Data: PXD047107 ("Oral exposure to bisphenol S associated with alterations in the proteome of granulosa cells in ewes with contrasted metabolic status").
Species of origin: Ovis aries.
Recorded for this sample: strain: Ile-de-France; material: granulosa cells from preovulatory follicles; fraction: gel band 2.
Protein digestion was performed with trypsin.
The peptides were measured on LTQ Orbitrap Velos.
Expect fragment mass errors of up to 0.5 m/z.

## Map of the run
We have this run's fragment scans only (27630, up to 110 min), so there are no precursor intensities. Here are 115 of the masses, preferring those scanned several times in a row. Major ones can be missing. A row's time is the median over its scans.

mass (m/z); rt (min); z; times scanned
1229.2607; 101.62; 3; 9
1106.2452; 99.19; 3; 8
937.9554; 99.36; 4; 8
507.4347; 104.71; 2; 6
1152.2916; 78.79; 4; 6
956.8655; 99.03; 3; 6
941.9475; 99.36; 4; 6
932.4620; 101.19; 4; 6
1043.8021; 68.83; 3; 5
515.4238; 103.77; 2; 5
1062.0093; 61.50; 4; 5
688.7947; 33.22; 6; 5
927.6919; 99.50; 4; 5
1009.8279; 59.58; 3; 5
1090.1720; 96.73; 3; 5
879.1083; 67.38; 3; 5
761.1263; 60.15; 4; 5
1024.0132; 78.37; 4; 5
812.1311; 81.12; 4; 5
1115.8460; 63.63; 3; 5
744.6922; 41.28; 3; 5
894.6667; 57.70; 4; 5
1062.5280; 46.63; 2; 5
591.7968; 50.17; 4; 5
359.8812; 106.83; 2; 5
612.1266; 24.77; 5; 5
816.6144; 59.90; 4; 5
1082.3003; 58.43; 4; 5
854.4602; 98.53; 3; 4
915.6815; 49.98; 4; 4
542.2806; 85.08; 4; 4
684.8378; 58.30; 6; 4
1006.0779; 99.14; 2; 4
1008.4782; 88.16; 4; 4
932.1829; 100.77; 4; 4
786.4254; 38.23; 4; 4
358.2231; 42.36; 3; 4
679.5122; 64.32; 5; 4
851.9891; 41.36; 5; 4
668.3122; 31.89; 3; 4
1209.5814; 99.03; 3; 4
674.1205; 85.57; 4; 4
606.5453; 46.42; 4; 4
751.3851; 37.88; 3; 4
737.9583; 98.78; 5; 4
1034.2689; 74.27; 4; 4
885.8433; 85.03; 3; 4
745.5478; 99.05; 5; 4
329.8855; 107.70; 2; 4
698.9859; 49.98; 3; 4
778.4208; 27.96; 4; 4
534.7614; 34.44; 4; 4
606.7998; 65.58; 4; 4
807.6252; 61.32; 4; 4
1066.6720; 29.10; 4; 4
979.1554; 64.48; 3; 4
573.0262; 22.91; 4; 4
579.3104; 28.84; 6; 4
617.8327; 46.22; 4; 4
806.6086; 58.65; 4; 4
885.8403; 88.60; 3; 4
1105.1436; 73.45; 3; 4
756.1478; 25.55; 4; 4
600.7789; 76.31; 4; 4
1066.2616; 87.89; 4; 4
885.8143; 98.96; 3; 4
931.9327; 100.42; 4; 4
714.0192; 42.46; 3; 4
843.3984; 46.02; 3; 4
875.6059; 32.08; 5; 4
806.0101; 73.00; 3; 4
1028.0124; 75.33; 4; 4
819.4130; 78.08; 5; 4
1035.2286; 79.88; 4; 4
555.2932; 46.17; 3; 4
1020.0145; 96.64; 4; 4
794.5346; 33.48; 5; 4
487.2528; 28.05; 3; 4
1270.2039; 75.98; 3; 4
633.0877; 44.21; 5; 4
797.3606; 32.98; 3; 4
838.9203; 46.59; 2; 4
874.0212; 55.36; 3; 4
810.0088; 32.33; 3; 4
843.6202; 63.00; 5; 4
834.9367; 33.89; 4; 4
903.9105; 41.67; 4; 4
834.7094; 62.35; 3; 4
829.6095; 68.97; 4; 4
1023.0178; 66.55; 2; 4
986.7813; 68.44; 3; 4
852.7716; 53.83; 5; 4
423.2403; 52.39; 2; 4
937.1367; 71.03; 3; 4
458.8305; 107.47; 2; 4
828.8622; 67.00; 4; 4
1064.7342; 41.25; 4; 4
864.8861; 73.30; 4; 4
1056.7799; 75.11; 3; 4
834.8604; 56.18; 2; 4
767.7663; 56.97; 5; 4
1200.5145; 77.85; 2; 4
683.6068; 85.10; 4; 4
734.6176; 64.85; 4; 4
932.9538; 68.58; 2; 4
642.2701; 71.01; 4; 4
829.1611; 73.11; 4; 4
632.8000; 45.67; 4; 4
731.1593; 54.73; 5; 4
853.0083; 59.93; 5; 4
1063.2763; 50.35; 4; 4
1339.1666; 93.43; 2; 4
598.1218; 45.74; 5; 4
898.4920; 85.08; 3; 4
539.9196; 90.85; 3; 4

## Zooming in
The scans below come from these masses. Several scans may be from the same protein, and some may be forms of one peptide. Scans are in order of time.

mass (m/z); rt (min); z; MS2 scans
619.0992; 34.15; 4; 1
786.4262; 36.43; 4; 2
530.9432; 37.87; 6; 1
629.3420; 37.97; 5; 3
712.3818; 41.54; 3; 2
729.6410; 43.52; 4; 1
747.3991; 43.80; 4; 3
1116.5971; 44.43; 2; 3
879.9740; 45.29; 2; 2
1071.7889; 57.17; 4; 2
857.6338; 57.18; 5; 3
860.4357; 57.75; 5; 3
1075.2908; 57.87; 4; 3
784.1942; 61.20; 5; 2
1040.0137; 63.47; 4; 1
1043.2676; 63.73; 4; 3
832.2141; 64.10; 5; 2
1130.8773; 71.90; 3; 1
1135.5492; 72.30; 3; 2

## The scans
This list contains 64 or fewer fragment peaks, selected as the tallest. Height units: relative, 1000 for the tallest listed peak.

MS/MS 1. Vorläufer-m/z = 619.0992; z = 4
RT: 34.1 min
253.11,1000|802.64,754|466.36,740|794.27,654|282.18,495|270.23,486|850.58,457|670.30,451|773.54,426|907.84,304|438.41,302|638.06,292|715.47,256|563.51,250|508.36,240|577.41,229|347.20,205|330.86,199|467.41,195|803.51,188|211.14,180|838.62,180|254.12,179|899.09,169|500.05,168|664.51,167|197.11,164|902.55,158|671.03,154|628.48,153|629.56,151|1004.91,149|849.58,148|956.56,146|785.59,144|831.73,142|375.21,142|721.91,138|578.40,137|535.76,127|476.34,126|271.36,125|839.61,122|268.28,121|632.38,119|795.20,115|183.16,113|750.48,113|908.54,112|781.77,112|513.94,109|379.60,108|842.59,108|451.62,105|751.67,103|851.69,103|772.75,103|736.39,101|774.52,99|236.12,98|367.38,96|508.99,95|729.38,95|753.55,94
Candidate sequences: {"LRPVPPPISGGGYRPRPVTETAR": 0.99}
Explained peaks:
b2 270.23
b5(2+) 282.18
b6(2+) 330.86
y3 347.20
b3 367.38
b7(2+) 379.60
b4 466.36
b4 isotope 467.41
y4 476.34
b5 563.51
y5 577.41
y19(3+) 670.30
y7 773.54
y7 isotope 774.52
y15(2+) 802.64
y17(2+) 907.84
y19(2+) 1004.91

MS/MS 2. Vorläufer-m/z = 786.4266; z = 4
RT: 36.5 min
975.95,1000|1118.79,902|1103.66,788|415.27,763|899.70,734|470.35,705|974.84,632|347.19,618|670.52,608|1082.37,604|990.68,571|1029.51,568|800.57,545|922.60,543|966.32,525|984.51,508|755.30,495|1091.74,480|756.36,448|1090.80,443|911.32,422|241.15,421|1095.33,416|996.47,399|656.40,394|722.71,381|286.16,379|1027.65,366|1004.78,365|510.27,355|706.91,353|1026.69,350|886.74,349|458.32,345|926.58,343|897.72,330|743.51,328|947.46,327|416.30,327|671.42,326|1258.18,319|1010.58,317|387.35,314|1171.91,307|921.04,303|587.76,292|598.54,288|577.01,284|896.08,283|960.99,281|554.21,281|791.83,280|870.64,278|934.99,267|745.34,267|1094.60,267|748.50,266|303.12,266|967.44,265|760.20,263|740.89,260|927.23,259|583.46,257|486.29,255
Candidate sequences: {"REEAPSLRPVPPPISGGGYRPRPVTETAR": 0.98}
Explained peaks:
b2 286.16
y3 347.19
a3 or y7(2+) 387.35
b3 415.27
b8(2+) 470.35
b4 486.29
b5 583.46
b6 or y19(3+) 670.52
y25(3+) 886.74
b18(2+) 899.70
y28(3+) 996.47
y19(2+) 1004.78
y9 1026.69

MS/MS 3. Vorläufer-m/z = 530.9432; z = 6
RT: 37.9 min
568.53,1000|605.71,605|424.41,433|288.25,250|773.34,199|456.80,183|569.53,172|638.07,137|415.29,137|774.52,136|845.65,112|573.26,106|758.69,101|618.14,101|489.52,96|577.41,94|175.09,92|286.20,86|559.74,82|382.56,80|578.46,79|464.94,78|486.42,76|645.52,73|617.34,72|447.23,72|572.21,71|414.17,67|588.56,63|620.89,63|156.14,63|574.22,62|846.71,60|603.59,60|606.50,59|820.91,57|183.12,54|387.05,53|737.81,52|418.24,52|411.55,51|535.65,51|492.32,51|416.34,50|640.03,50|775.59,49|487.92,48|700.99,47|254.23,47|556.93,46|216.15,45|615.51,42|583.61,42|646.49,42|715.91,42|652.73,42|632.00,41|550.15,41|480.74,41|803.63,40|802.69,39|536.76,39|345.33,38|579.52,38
Candidate sequences: unassigned

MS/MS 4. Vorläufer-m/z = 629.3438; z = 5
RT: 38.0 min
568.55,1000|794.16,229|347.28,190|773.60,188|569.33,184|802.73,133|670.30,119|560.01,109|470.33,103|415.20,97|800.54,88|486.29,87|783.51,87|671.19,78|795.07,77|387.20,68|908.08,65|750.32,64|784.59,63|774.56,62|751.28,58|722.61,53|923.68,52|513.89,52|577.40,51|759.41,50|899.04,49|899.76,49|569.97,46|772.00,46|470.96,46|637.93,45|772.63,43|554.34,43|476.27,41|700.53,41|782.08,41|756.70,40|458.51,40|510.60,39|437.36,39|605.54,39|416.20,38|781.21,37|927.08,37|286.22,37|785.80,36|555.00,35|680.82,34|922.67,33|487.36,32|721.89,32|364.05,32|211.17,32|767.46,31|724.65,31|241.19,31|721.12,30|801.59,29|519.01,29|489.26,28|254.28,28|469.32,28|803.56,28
Same neutral mass as scan 2, in a different charge state. Recurring here: that scan's b2, b3, b4, b8(2+) and y3.
Candidate sequences: {"REEAPSLRPVPPPISGGGYRPRPVTETAR": 0.99}
Explained peaks:
b2 286.22
y3 347.28
b3 415.20
b4-NH3 469.32
b8(2+) 470.33
y4 476.27
b4 486.29
b4 isotope 487.36
b10(2+) 568.55
y5 577.40
b6 or y19(3+) 670.30
y7 773.60
y7 isotope 774.56
b7 783.51
y15(2+) 802.73

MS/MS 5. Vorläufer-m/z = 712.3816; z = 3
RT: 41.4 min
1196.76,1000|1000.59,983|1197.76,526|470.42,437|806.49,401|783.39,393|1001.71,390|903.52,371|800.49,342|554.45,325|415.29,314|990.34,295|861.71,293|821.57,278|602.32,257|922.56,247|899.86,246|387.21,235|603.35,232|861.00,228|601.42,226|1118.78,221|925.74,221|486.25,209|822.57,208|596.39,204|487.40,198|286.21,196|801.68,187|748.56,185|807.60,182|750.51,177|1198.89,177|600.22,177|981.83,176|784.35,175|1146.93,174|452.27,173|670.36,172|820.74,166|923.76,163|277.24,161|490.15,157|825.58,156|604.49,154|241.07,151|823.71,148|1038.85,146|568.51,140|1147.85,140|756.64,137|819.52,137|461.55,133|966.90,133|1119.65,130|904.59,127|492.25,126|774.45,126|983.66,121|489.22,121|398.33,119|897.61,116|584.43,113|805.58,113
Compared with scan 2, this peptide measures about 1007.55 Da lighter. The peaks in common include scan 2's b2, b3, b4, b8(2+) and b18(2+).
Candidate sequences: {"REEAPSLRPVPPPISGGGYR": 0.99}
Explained peaks:
b2 286.21
a3 387.21
b3 415.29
y4 452.27
b8(2+) 470.42
b4 486.25
b10(2+) 568.51
y6 596.39
b6 670.36
b7 783.39
b7 isotope 784.35
y8 806.49
y8 isotope 807.60
y16(2+) 825.58
y17(2+) 861.00
b18(2+) 899.86
y9 903.52
y9 isotope 904.59
b8-NH3 922.56
b8-NH3 isotope 923.76
y18(2+) 925.74
y19(2+) 990.34
y10 1000.59
y10 isotope 1001.71
y12 1196.76
y12 isotope 1197.76

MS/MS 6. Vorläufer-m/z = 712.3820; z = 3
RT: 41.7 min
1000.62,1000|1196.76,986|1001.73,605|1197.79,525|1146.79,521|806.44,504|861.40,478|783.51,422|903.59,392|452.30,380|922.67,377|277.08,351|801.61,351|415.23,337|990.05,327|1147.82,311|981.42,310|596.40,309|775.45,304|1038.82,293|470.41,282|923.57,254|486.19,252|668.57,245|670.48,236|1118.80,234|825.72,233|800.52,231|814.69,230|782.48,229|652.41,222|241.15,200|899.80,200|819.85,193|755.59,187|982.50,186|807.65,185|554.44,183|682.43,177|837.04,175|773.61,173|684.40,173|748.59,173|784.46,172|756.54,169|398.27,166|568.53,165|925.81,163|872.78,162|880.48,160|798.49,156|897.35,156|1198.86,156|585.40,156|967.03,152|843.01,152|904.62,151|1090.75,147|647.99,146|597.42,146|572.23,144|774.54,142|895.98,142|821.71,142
Same precursor as scan 5 and at about the same time. The peaks in common include that scan's y8, y9, y10, y12, y16(2+), y17(2+), y18(2+) and y19(2+).
Candidate sequences: {"REEAPSLRPVPPPISGGGYR": 0.99}
Explained peaks:
b3-NH3 398.27
b3 415.23
y4 452.30
b4 486.19
b10(2+) 568.53
y6 596.40
y6 isotope 597.42
b6-H2O 652.41
b6 670.48
b7 783.51
b7 isotope 784.46
y8 806.44
y16(2+) 825.72
y17(2+) 861.40
b18(2+) 899.80
y9 903.59
y9 isotope 904.62
y18(2+) 925.81
b19(2+) 981.42
y19(2+) 990.05
y10 1000.62
y10 isotope 1001.73
y12 1196.76
y12 isotope 1197.79

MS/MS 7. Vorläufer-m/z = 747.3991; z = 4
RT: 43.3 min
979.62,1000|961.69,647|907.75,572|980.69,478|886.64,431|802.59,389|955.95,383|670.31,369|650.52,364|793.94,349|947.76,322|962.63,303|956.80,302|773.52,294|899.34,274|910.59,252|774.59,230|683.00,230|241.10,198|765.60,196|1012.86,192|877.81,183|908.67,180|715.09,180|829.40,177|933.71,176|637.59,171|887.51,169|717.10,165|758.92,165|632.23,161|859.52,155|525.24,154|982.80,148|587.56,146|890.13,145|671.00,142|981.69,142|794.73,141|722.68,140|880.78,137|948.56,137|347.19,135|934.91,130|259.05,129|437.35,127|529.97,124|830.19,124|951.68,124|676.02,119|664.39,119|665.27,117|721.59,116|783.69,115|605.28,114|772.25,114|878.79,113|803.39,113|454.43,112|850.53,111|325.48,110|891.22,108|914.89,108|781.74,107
Relative to scan 2, this peptide measures about 156.11 Da lighter. The peaks in common include scan 2's y3 and y25(3+). Moved by the same mass: that scan's b3 to 259.05 (b2 here).
Candidate sequences: {"EEAPSLRPVPPPISGGGYRPRPVTETAR": 0.99}
Explained peaks:
b2-H2O 241.10
b2 259.05
y3 347.19
b11(2+) 587.56
y19(3+) 670.31
y14(2+) 758.92
y7 773.52
y15(2+) 802.59
y25(3+) 886.64
y17(2+) 907.75
y18(2+) 955.95
b9 979.62
b9 isotope 980.69

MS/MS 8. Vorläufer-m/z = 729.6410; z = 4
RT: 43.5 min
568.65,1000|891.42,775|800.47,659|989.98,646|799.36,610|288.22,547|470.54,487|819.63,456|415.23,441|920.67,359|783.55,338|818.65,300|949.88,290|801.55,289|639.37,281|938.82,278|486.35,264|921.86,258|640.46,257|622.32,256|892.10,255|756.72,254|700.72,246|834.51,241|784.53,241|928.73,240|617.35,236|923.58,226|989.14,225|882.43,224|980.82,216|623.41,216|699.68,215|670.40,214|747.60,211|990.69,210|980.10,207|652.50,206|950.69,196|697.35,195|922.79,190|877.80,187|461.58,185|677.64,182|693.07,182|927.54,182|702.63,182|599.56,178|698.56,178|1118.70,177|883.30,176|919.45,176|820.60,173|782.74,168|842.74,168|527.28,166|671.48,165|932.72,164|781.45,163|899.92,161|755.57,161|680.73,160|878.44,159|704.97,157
Against scan 2, the neutral mass is about 227.14 Da lighter. Recurring here: that scan's b3, b4, b8(2+) and b18(2+). Shifted by that mass, divided by the ion's charge: that scan's y9 to 799.36 (y7 here), y19(2+) to 891.42 (y17(2+) here), y28(3+) to 920.67 (y26(3+) here).
Candidate sequences: {"REEAPSLRPVPPPISGGGYRPRPVTET": 0.99}
Explained peaks:
b3 415.23
b8(2+) 470.54
b4 486.35
b10(2+) 568.65
b6 670.40
y6 702.63
y7-H2O 781.45
b7 783.55
y7 799.36
y16(2+) or b16(2+) 842.74
y25(3+) 877.80
y17(2+) 891.42
b18(2+) 899.92
y26(3+) 920.67
y19(2+) 989.14
y9 1118.70

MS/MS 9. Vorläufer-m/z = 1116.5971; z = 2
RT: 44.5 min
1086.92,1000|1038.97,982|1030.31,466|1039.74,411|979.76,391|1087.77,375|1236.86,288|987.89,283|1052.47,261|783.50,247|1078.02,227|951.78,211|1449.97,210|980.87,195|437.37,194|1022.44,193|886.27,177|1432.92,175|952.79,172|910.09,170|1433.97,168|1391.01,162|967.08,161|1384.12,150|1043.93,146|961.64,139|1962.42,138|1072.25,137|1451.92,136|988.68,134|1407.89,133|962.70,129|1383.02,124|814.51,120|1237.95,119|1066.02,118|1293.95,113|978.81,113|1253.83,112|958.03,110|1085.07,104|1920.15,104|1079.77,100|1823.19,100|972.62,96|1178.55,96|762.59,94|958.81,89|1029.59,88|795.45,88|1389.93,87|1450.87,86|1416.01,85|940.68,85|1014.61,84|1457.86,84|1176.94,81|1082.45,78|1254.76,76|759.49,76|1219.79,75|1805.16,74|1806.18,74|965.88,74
Candidate sequences: {"EEAPSLRPVPPPISGGGYRPR": 0.99}
Explained peaks:
y7 762.59
b7 783.50
a9 951.78
b9-H2O 961.64
b9 979.76
b9 isotope 980.87
y19(2+) 987.89
y20(2+) 1052.47
y12-NH3 1236.86
y12-NH3 isotope 1237.95
y12 1253.83
y12 isotope 1254.76
b13 1384.12
y14-NH3 1432.92
y14-NH3 isotope 1433.97
y14 1449.97
y14 isotope 1450.87
b18 1805.16

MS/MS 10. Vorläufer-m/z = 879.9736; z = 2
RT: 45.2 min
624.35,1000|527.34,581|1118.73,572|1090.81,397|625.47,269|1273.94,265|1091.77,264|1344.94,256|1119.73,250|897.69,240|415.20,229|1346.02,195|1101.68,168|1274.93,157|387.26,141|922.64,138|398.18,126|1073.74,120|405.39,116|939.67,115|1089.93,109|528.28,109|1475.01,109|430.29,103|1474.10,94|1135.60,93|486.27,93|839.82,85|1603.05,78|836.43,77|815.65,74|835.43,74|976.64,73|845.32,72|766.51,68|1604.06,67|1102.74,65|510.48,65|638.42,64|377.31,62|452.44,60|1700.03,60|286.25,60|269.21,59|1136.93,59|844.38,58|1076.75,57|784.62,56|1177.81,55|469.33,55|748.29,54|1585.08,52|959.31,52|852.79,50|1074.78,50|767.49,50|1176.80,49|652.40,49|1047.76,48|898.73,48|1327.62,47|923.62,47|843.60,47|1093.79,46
Compared with scan 5, this peptide measures about 376.19 Da lighter. Recurring here: scan 5's b2, b3 and b4. Moved by the same mass: that scan's y8 to 430.29 (y5 here), y9 to 527.34 (y6 here), y10 to 624.35 (y7 here).
Candidate sequences: {"REEAPSLRPVPPPISGG": 0.99}
Explained peaks:
b2-NH3 269.21
b2 286.25
a3 387.26
b3-NH3 398.18
b3 415.20
y5 430.29
b4-NH3 469.33
b4 486.27
y6 527.34
y6 isotope 528.28
y7 624.35
y7 isotope 625.47
b6-H2O 652.40
b7-NH3 766.51
b8-NH3 922.64
b8-NH3 isotope 923.62
b8 939.67
y10 976.64
y11 1089.93
b10-NH3 1118.73
b10-NH3 isotope 1119.73
b10 1135.60
y12 1176.80
y13 1273.94
y13 isotope 1274.93
y14 1344.94
y14 isotope 1346.02
y15 1474.10
y16-H2O 1585.08
y16 1603.05
y16 isotope 1604.06

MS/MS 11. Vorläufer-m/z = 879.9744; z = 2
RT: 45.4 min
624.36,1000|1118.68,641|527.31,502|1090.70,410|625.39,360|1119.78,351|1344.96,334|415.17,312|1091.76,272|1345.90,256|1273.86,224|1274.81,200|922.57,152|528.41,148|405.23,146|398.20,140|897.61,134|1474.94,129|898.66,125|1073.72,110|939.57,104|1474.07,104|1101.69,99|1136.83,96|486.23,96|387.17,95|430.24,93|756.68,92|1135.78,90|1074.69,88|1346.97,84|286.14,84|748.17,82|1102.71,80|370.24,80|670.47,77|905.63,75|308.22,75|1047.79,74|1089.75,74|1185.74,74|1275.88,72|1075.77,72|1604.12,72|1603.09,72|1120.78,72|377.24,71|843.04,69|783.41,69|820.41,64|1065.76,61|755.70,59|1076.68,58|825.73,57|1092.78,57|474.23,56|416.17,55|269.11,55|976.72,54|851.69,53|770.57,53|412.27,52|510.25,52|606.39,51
The same precursor as scan 10 and at about the same time. Shared peaks include that scan's y5, y6, y7, y10, y11, y13, y14 and y15.
Candidate sequences: {"REEAPSLRPVPPPISGG": 0.99}
Explained peaks:
b2-NH3 269.11
b2 286.14
a3 387.17
b3-NH3 398.20
y5-H2O 412.27
b3 415.17
b3 isotope 416.17
y5 430.24
b4 486.23
y6 527.31
y6 isotope 528.41
y7-H2O 606.39
y7 624.36
y7 isotope 625.39
b6 670.47
b14(2+) 770.57
b7 783.41
y9 820.41
b8-NH3 922.57
b8 939.57
y10 976.72
y11 1089.75
b10-NH3 1118.68
b10-NH3 isotope 1119.78
b10 1135.78
y13 1273.86
y13 isotope 1274.81
y14 1344.96
y14 isotope 1345.90
y15 1474.07

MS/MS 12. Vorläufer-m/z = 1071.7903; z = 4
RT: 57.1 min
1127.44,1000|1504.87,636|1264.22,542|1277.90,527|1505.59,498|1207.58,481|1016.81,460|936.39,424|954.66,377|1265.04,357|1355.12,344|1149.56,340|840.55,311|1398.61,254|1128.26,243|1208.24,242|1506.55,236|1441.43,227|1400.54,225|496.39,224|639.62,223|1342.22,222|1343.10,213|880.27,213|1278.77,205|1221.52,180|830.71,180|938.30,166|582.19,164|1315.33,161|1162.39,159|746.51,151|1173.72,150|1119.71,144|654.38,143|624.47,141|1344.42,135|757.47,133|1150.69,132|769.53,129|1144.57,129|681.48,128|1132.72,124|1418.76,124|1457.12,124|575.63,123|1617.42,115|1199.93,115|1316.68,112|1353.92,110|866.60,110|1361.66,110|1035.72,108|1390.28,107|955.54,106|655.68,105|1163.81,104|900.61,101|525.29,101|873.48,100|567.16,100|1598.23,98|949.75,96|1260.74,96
Candidate sequences: {"KPPDADGC(+57.02)LHADPDLGVLC(+57.02)PTGC(+57.02)QLQDTLVKQERPVRK": 0.90}
Explained peaks:
b6 624.47
b12(2+) 639.62
y5 655.68
b7 681.48
b16(2+) 830.71
b18(2+) or b9-H2O 936.39
b9 954.66
b9 isotope 955.54
b19(2+) 1016.81
y19(2+) 1127.44
b11 1162.39
y20(2+) 1207.58
y11 1353.92
y24(2+) 1398.61
b27-H2O(2+) 1457.12

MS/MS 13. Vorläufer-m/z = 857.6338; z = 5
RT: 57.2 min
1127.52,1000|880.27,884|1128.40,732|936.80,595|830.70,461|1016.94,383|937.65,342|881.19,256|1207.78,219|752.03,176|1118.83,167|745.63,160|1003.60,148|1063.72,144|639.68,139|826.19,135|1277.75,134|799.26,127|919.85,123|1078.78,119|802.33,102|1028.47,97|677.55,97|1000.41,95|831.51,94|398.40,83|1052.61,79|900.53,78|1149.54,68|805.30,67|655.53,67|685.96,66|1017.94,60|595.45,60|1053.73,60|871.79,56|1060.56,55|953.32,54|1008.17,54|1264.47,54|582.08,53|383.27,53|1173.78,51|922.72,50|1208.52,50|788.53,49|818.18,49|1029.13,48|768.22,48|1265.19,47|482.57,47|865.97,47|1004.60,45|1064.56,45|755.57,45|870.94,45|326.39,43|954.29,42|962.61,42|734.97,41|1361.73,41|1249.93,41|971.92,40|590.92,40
Same neutral mass as scan 12, in a different charge state and at about the same time. The peaks in common include that scan's b12(2+), b16(2+), b19(2+), y5 and y19(2+).
Candidate sequences: {"KPPDADGC(+57.02)LHADPDLGVLC(+57.02)PTGC(+57.02)QLQDTLVKQERPVRK": 0.90}
Explained peaks:
b12(2+) 639.68
y5 655.53
y11(2+) 677.55
y12(2+) 734.97
b14(2+) 745.63
y19(3+) 752.03
y13(2+) or y20-H2O(3+) 799.26
b15(2+) 802.33
b16(2+) 830.70
b17(2+) 880.27
y15(2+) 919.85
b18(2+) 936.80
y26(3+) 1003.60
b19(2+) 1016.94
y17(2+) 1028.47
y18(2+) 1078.78
y19(2+) 1127.52
b12 1277.75

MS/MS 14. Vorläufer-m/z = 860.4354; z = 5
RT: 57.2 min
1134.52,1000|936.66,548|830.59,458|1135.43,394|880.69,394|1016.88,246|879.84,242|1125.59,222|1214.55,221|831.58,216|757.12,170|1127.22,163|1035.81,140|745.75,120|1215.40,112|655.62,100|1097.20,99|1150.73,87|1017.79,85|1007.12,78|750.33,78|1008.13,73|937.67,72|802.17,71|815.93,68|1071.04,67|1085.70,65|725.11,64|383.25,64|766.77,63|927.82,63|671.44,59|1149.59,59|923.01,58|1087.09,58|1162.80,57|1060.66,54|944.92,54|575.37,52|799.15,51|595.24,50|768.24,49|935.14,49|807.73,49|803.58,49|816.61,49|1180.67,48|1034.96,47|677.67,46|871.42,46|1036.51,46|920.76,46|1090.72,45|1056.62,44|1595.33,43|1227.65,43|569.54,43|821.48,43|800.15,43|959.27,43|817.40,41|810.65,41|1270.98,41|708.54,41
Candidate sequences: {"KPPDADGC(+57.02)LHADPDLGVLC(+57.02)PTGC(+71.04)QLQDTLVKQERPVRK": 0.35}
Explained peaks:
y5 655.62
b14(2+) 745.75
y13(2+) 799.15
b16(2+) 830.59
b17(2+) 879.84
y22(3+) 880.69
b18(2+) 936.66
b19(2+) 1016.88
y18(2+) 1085.70
y19-NH3(2+) or y19-H2O(2+) 1125.59
y19(2+) 1134.52
y20(2+) 1214.55

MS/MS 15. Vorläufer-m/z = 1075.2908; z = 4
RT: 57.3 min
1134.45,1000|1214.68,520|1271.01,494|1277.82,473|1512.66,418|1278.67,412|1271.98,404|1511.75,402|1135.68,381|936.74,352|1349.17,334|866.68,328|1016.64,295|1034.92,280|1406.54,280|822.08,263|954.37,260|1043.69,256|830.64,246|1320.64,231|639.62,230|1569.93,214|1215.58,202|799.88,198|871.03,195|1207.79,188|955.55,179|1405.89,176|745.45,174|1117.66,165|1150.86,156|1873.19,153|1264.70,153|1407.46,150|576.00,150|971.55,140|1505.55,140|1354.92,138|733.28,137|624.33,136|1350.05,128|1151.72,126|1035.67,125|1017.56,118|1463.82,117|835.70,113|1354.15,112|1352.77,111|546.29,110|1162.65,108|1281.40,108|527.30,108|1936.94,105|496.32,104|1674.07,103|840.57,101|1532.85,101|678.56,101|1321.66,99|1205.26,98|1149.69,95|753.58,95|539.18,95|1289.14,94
Candidate sequences: not identified

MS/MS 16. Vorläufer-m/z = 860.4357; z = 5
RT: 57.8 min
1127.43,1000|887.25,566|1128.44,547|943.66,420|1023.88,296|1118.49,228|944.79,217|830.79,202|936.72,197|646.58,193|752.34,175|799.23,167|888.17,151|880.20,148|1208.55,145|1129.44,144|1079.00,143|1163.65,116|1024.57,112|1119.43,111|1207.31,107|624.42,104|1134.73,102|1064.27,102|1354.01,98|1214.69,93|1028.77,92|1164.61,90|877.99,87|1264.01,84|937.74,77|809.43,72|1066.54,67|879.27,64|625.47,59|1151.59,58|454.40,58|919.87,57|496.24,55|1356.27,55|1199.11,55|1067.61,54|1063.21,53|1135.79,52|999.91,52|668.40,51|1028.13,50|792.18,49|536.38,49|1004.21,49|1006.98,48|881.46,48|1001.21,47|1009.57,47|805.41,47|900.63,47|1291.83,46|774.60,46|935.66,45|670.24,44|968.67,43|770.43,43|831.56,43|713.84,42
Candidate sequences: {"KPPDADGC(+71.04)LHADPDLGVLC(+57.02)PTGC(+57.02)QLQDTLVKQERPVRK": 0.35}
Explained peaks:
b6 624.42
b12(2+) 646.58
b14(2+) 752.34
y13(2+) or y20-H2O(3+) 799.23
b17(2+) 887.25
b18(2+) 943.66
b19(2+) 1023.88
y17(2+) 1028.13
y19(2+) 1127.43
y20(2+) 1207.31
y21(2+) or y33(3+) 1264.01
y11 1354.01

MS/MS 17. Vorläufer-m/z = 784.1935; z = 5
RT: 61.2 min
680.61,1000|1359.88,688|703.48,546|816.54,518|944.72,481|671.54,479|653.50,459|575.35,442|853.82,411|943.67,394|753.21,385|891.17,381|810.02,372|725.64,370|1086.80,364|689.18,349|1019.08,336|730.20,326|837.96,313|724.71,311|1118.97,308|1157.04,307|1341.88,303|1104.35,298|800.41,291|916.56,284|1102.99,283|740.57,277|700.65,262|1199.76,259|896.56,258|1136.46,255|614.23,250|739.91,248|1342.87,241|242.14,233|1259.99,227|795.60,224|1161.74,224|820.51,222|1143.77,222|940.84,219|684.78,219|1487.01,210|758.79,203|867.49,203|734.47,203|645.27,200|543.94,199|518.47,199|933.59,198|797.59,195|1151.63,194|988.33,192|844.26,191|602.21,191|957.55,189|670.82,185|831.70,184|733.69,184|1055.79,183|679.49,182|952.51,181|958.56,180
Candidate sequences: none found

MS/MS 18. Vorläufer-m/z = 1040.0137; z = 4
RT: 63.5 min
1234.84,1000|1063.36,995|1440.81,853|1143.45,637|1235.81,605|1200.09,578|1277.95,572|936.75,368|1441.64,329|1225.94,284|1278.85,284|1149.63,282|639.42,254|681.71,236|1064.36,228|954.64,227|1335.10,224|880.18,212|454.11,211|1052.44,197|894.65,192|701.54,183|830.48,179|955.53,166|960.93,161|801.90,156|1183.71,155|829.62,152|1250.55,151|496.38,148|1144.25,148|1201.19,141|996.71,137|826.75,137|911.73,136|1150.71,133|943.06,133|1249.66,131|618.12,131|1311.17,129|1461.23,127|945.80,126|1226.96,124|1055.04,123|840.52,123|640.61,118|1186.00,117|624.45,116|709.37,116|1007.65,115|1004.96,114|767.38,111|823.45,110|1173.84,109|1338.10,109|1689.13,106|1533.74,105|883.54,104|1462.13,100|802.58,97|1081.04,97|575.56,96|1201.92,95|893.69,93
Candidate sequences: {"KPPDADGC(+57.02)LHADPDLGVLC(+57.02)PTGC(+57.02)Q(+0.98)LQDTLVKQERPVR": 0.30, "KPPDADGC(+57.02)LHADPDLGVLC(+57.02)PTGC(+57.02)QLQ(+0.98)DTLVKQERPVR": 0.30, "KPPDADGC(+57.02)LHADPDLGVLC(+57.02)PTGC(+57.02)QLQDTLVKQ(+0.98)ERPVR": 0.25}
The doubt is over which residue is modified.
Explained peaks, taking the likeliest candidate:
b6 624.45
b12(2+) or y5-NH3 639.42
b7 681.71
b17(2+) 880.18
b18(2+) 936.75
b9 954.64
b9 isotope 955.53
b19-H2O(2+) 1007.65
y19(2+) 1143.45
y20(2+) 1200.09
y10 1225.94
y10 isotope 1226.96
b12 1277.95
b12 isotope 1278.85
y23(2+) 1335.10
y25(2+) 1440.81

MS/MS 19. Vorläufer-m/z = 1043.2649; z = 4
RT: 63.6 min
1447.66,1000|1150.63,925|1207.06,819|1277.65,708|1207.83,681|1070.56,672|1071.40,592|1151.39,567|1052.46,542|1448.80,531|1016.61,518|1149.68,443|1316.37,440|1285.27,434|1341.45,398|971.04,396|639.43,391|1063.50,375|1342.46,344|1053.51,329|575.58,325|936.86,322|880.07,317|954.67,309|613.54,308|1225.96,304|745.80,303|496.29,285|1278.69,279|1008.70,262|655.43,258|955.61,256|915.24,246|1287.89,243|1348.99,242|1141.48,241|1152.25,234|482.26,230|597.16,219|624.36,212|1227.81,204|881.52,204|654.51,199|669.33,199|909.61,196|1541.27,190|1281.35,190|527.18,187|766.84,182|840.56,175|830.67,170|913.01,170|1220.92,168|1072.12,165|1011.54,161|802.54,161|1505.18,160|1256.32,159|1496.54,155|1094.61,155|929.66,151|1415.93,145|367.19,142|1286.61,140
Against scan 12, the neutral mass is about 114.10 Da lighter. The peaks in common include scan 12's b6, b9, b12(2+) and b16(2+). Moved by the same mass, divided by the ion's charge: scan 12's y24(2+) to 1341.45 (y23(2+) here).
Candidate sequences: {"KPPDADGC(+57.02)LHADPDLGVLC(+71.04)PTGC(+57.02)QLQDTLVKQERPVR": 0.70}
Explained peaks:
y4 527.18
y10(2+) 613.54
b6 624.36
b12(2+) 639.43
b14(2+) 745.80
b16(2+) 830.67
b17(2+) 880.07
b18(2+) 936.86
b9 954.67
y8 1011.54
b20(2+) 1072.12
y20(2+) 1207.06
y10 1225.96
y21(2+) 1256.32
b12 1277.65
b12 isotope 1278.69
y23(2+) 1341.45
b26(2+) 1415.93
y25(2+) 1447.66
y26(2+) 1505.18

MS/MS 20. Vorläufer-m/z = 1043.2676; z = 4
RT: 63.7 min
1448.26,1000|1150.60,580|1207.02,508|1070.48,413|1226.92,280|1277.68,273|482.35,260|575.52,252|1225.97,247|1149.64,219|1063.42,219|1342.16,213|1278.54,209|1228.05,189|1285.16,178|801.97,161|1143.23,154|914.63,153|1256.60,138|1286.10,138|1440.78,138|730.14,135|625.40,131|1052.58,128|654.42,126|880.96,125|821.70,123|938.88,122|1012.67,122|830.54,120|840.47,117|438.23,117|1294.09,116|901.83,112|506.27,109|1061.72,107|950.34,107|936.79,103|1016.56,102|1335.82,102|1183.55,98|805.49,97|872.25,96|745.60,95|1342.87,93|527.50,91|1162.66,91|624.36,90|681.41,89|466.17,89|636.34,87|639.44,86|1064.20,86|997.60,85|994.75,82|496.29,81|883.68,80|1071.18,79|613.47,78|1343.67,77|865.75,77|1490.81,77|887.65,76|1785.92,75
Candidate sequences: none found

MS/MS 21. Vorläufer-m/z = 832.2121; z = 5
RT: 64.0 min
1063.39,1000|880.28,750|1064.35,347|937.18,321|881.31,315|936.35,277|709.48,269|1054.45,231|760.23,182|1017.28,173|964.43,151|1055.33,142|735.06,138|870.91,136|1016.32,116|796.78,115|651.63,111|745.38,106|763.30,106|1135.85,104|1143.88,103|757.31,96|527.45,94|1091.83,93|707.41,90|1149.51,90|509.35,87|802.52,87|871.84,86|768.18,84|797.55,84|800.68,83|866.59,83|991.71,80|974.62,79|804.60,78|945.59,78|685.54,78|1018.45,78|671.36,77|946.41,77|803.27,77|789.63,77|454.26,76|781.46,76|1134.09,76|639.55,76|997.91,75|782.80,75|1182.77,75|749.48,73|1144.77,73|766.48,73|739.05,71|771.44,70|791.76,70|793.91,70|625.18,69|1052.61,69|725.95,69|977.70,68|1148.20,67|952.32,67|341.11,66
Candidate sequences: {"KPPDADGC(+57.02)LHADPDLGVLC(+57.02)PTGC(+57.02)QLQDTLVKQERPVR picked at isotope +1": 0.40, "KPPDADGC(+57.02)LHADPDLGVLC(+57.02)PTGC(+57.02)QLQDTLVKQ(+0.98)ERPVR": 0.20, "KPPDADGC(+57.02)LHADPDLGVLC(+57.02)PTGC(+57.02)Q(+0.98)LQDTLVKQERPVR": 0.15, "KPPDADGC(+57.02)LHADPDLGVLC(+57.02)PTGC(+57.02)QLQ(+0.98)DTLVKQERPVR": 0.10}
Explained peaks, taking the likeliest candidate:
b5 or y4-H2O 509.35
y4 527.45
y12(2+) 735.06
b14(2+) 745.38
b22(3+) 763.30
y6-H2O 766.48
b17(2+) 880.28
b18(2+) or b9-H2O 936.35
b19(2+) 1016.32
y18(2+) 1063.39
b22(2+) 1143.88

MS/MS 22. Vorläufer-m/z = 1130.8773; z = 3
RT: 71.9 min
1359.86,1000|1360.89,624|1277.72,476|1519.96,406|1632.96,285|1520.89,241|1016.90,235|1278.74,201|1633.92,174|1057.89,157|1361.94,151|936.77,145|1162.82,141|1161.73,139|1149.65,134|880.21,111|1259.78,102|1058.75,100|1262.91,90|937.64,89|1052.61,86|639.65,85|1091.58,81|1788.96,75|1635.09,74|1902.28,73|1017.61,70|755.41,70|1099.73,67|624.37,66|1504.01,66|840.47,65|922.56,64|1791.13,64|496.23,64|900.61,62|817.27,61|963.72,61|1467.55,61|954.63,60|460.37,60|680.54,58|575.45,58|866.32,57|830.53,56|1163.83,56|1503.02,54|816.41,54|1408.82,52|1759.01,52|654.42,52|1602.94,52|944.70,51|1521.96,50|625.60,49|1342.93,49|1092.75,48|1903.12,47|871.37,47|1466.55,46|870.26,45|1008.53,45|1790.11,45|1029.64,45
Against scan 12, this peptide measures about 893.52 Da lighter. Shared peaks include scan 12's b6, b9, b11, b12(2+), b16(2+) and b19(2+). Moved by the same mass, divided by the ion's charge: that scan's y11 to 460.37 (y4 here), y19(2+) to 680.54 (y12(2+) here).
Candidate sequences: {"KPPDADGC(+57.02)LHADPDLGVLC(+57.02)PTGC(+57.02)QLQDTLVK": 0.99}
Explained peaks:
y4 460.37
y5 575.45
b6 624.37
b12(2+) 639.65
y12(2+) 680.54
y14(2+) 817.27
b16(2+) 830.53
b17(2+) 880.21
b18(2+) 936.77
y8 944.70
b9 954.63
b19(2+) 1016.90
y19(2+) 1057.89
b10 1091.58
b10 isotope 1092.75
y10 1161.73
b11 1162.82
b11 isotope 1163.83
b12-H2O 1259.78
y11 1262.91
b12 1277.72
b12 isotope 1278.74
y12 1359.86
y12 isotope 1360.89
b26(2+) 1408.82
b27(2+) 1466.55
y13 1519.96
y13 isotope 1520.89
b15 1602.94
y14 1632.96
y14 isotope 1633.92
b17 1759.01
y16 1788.96
y16 isotope 1790.11
y17 1902.28
y17 isotope 1903.12

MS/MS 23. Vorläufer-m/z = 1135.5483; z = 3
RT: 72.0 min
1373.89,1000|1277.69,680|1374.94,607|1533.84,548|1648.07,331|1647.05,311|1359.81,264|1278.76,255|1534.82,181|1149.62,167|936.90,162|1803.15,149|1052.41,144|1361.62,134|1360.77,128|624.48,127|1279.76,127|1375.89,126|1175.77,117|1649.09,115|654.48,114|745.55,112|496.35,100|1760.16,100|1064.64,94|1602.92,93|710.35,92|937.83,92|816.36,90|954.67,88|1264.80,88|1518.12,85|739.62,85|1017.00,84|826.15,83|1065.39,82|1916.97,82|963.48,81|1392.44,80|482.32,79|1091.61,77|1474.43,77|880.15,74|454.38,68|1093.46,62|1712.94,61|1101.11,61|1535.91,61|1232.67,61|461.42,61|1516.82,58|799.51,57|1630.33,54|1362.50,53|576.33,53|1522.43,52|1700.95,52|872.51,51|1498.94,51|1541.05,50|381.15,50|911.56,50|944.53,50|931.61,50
Against scan 22, this peptide measures about 14.01 Da heavier. The peaks in common include scan 22's b6, b9, b10, b12, b15, b17(2+) and b18(2+). Shifted by that mass: that scan's y10 to 1175.77, y12 to 1373.89, y13 to 1533.84, y14 to 1647.05, y16 to 1803.15.
Candidate sequences: {"KPPDADGC(+57.02)LHADPDLGVLC(+57.02)PTGC(+71.04)QLQDTLVK": 0.70}
Explained peaks:
b6 624.48
b14(2+) 745.55
b17(2+) 880.15
b18(2+) 936.90
b9 954.67
y19(2+) 1064.64
b10 1091.61
y10 1175.77
b12 1277.69
b12 isotope 1278.76
y12 1373.89
y12 isotope 1374.94
y13-NH3 1516.82
y13 1533.84
y13 isotope 1534.82
b15 1602.92
y14 1647.05
y14 isotope 1648.07
y16 1803.15

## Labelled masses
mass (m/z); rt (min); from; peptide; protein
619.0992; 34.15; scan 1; LRPVPPPISGGGYRPRPVTETAR; Fibrinogen beta chain (A0A836CUX2)
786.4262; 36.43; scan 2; REEAPSLRPVPPPISGGGYRPRPVTETAR; Fibrinogen beta chain (A0A836CUX2)
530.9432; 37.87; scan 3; unassigned; -
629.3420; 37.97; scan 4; REEAPSLRPVPPPISGGGYRPRPVTETAR; Fibrinogen beta chain (A0A836CUX2)
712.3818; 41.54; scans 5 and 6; REEAPSLRPVPPPISGGGYR; Fibrinogen beta chain (A0A836CUX2)
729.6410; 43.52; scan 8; REEAPSLRPVPPPISGGGYRPRPVTET; Fibrinogen beta chain (A0A836CUX2)
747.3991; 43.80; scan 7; EEAPSLRPVPPPISGGGYRPRPVTETAR; Fibrinogen beta chain (A0A836CUX2)
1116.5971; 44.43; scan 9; EEAPSLRPVPPPISGGGYRPR; Fibrinogen beta chain (A0A836CUX2)
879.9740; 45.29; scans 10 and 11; REEAPSLRPVPPPISGG; Fibrinogen beta chain (A0A836CUX2)
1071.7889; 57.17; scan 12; KPPDADGC(+57.02)LHADPDLGVLC(+57.02)PTGC(+57.02)QLQDTLVKQERPVRK; Fibrinogen beta chain (A0A836CUX2)
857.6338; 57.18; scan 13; KPPDADGC(+57.02)LHADPDLGVLC(+57.02)PTGC(+57.02)QLQDTLVKQERPVRK; Fibrinogen beta chain (A0A836CUX2)
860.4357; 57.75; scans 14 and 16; KPPDADGC(+57.02)LHADPDLGVLC(+57.02)PTGC(+71.04)QLQDTLVKQERPVRK (only a guess); Fibrinogen beta chain (A0A836CUX2), if the peptide is right
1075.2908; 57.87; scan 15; unassigned; -
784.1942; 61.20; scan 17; unassigned; -
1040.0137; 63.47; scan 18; KPPDADGC(+57.02)LHADPDLGVLC(+57.02)PTGC(+57.02)Q(+0.98)LQDTLVKQERPVR (only a guess); Fibrinogen beta chain (A0A836CUX2), if the peptide is right
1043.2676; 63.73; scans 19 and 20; KPPDADGC(+57.02)LHADPDLGVLC(+71.04)PTGC(+57.02)QLQDTLVKQERPVR (uncertain); Fibrinogen beta chain (A0A836CUX2), if the peptide is right
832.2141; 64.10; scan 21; KPPDADGC(+57.02)LHADPDLGVLC(+57.02)PTGC(+57.02)QLQDTLVKQERPVR picked at isotope +1 (modification uncertain); Fibrinogen beta chain (A0A836CUX2)
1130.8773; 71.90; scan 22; KPPDADGC(+57.02)LHADPDLGVLC(+57.02)PTGC(+57.02)QLQDTLVK; Fibrinogen beta chain (A0A836CUX2)
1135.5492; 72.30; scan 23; KPPDADGC(+57.02)LHADPDLGVLC(+57.02)PTGC(+71.04)QLQDTLVK (uncertain); Fibrinogen beta chain (A0A836CUX2), if the peptide is right

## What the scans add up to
- Scans 1, 2, 4, 5, 6, 7, 8, 9, 10, 11, 12, 13, 21 and 22: 10 peptides of Fibrinogen beta chain (JEQ12_007054, A0A836CUX2). These scans cover residues 56-84 and 91-128 of its 494 residues. Scans 14, 16, 18, 19 and 23 may belong here too.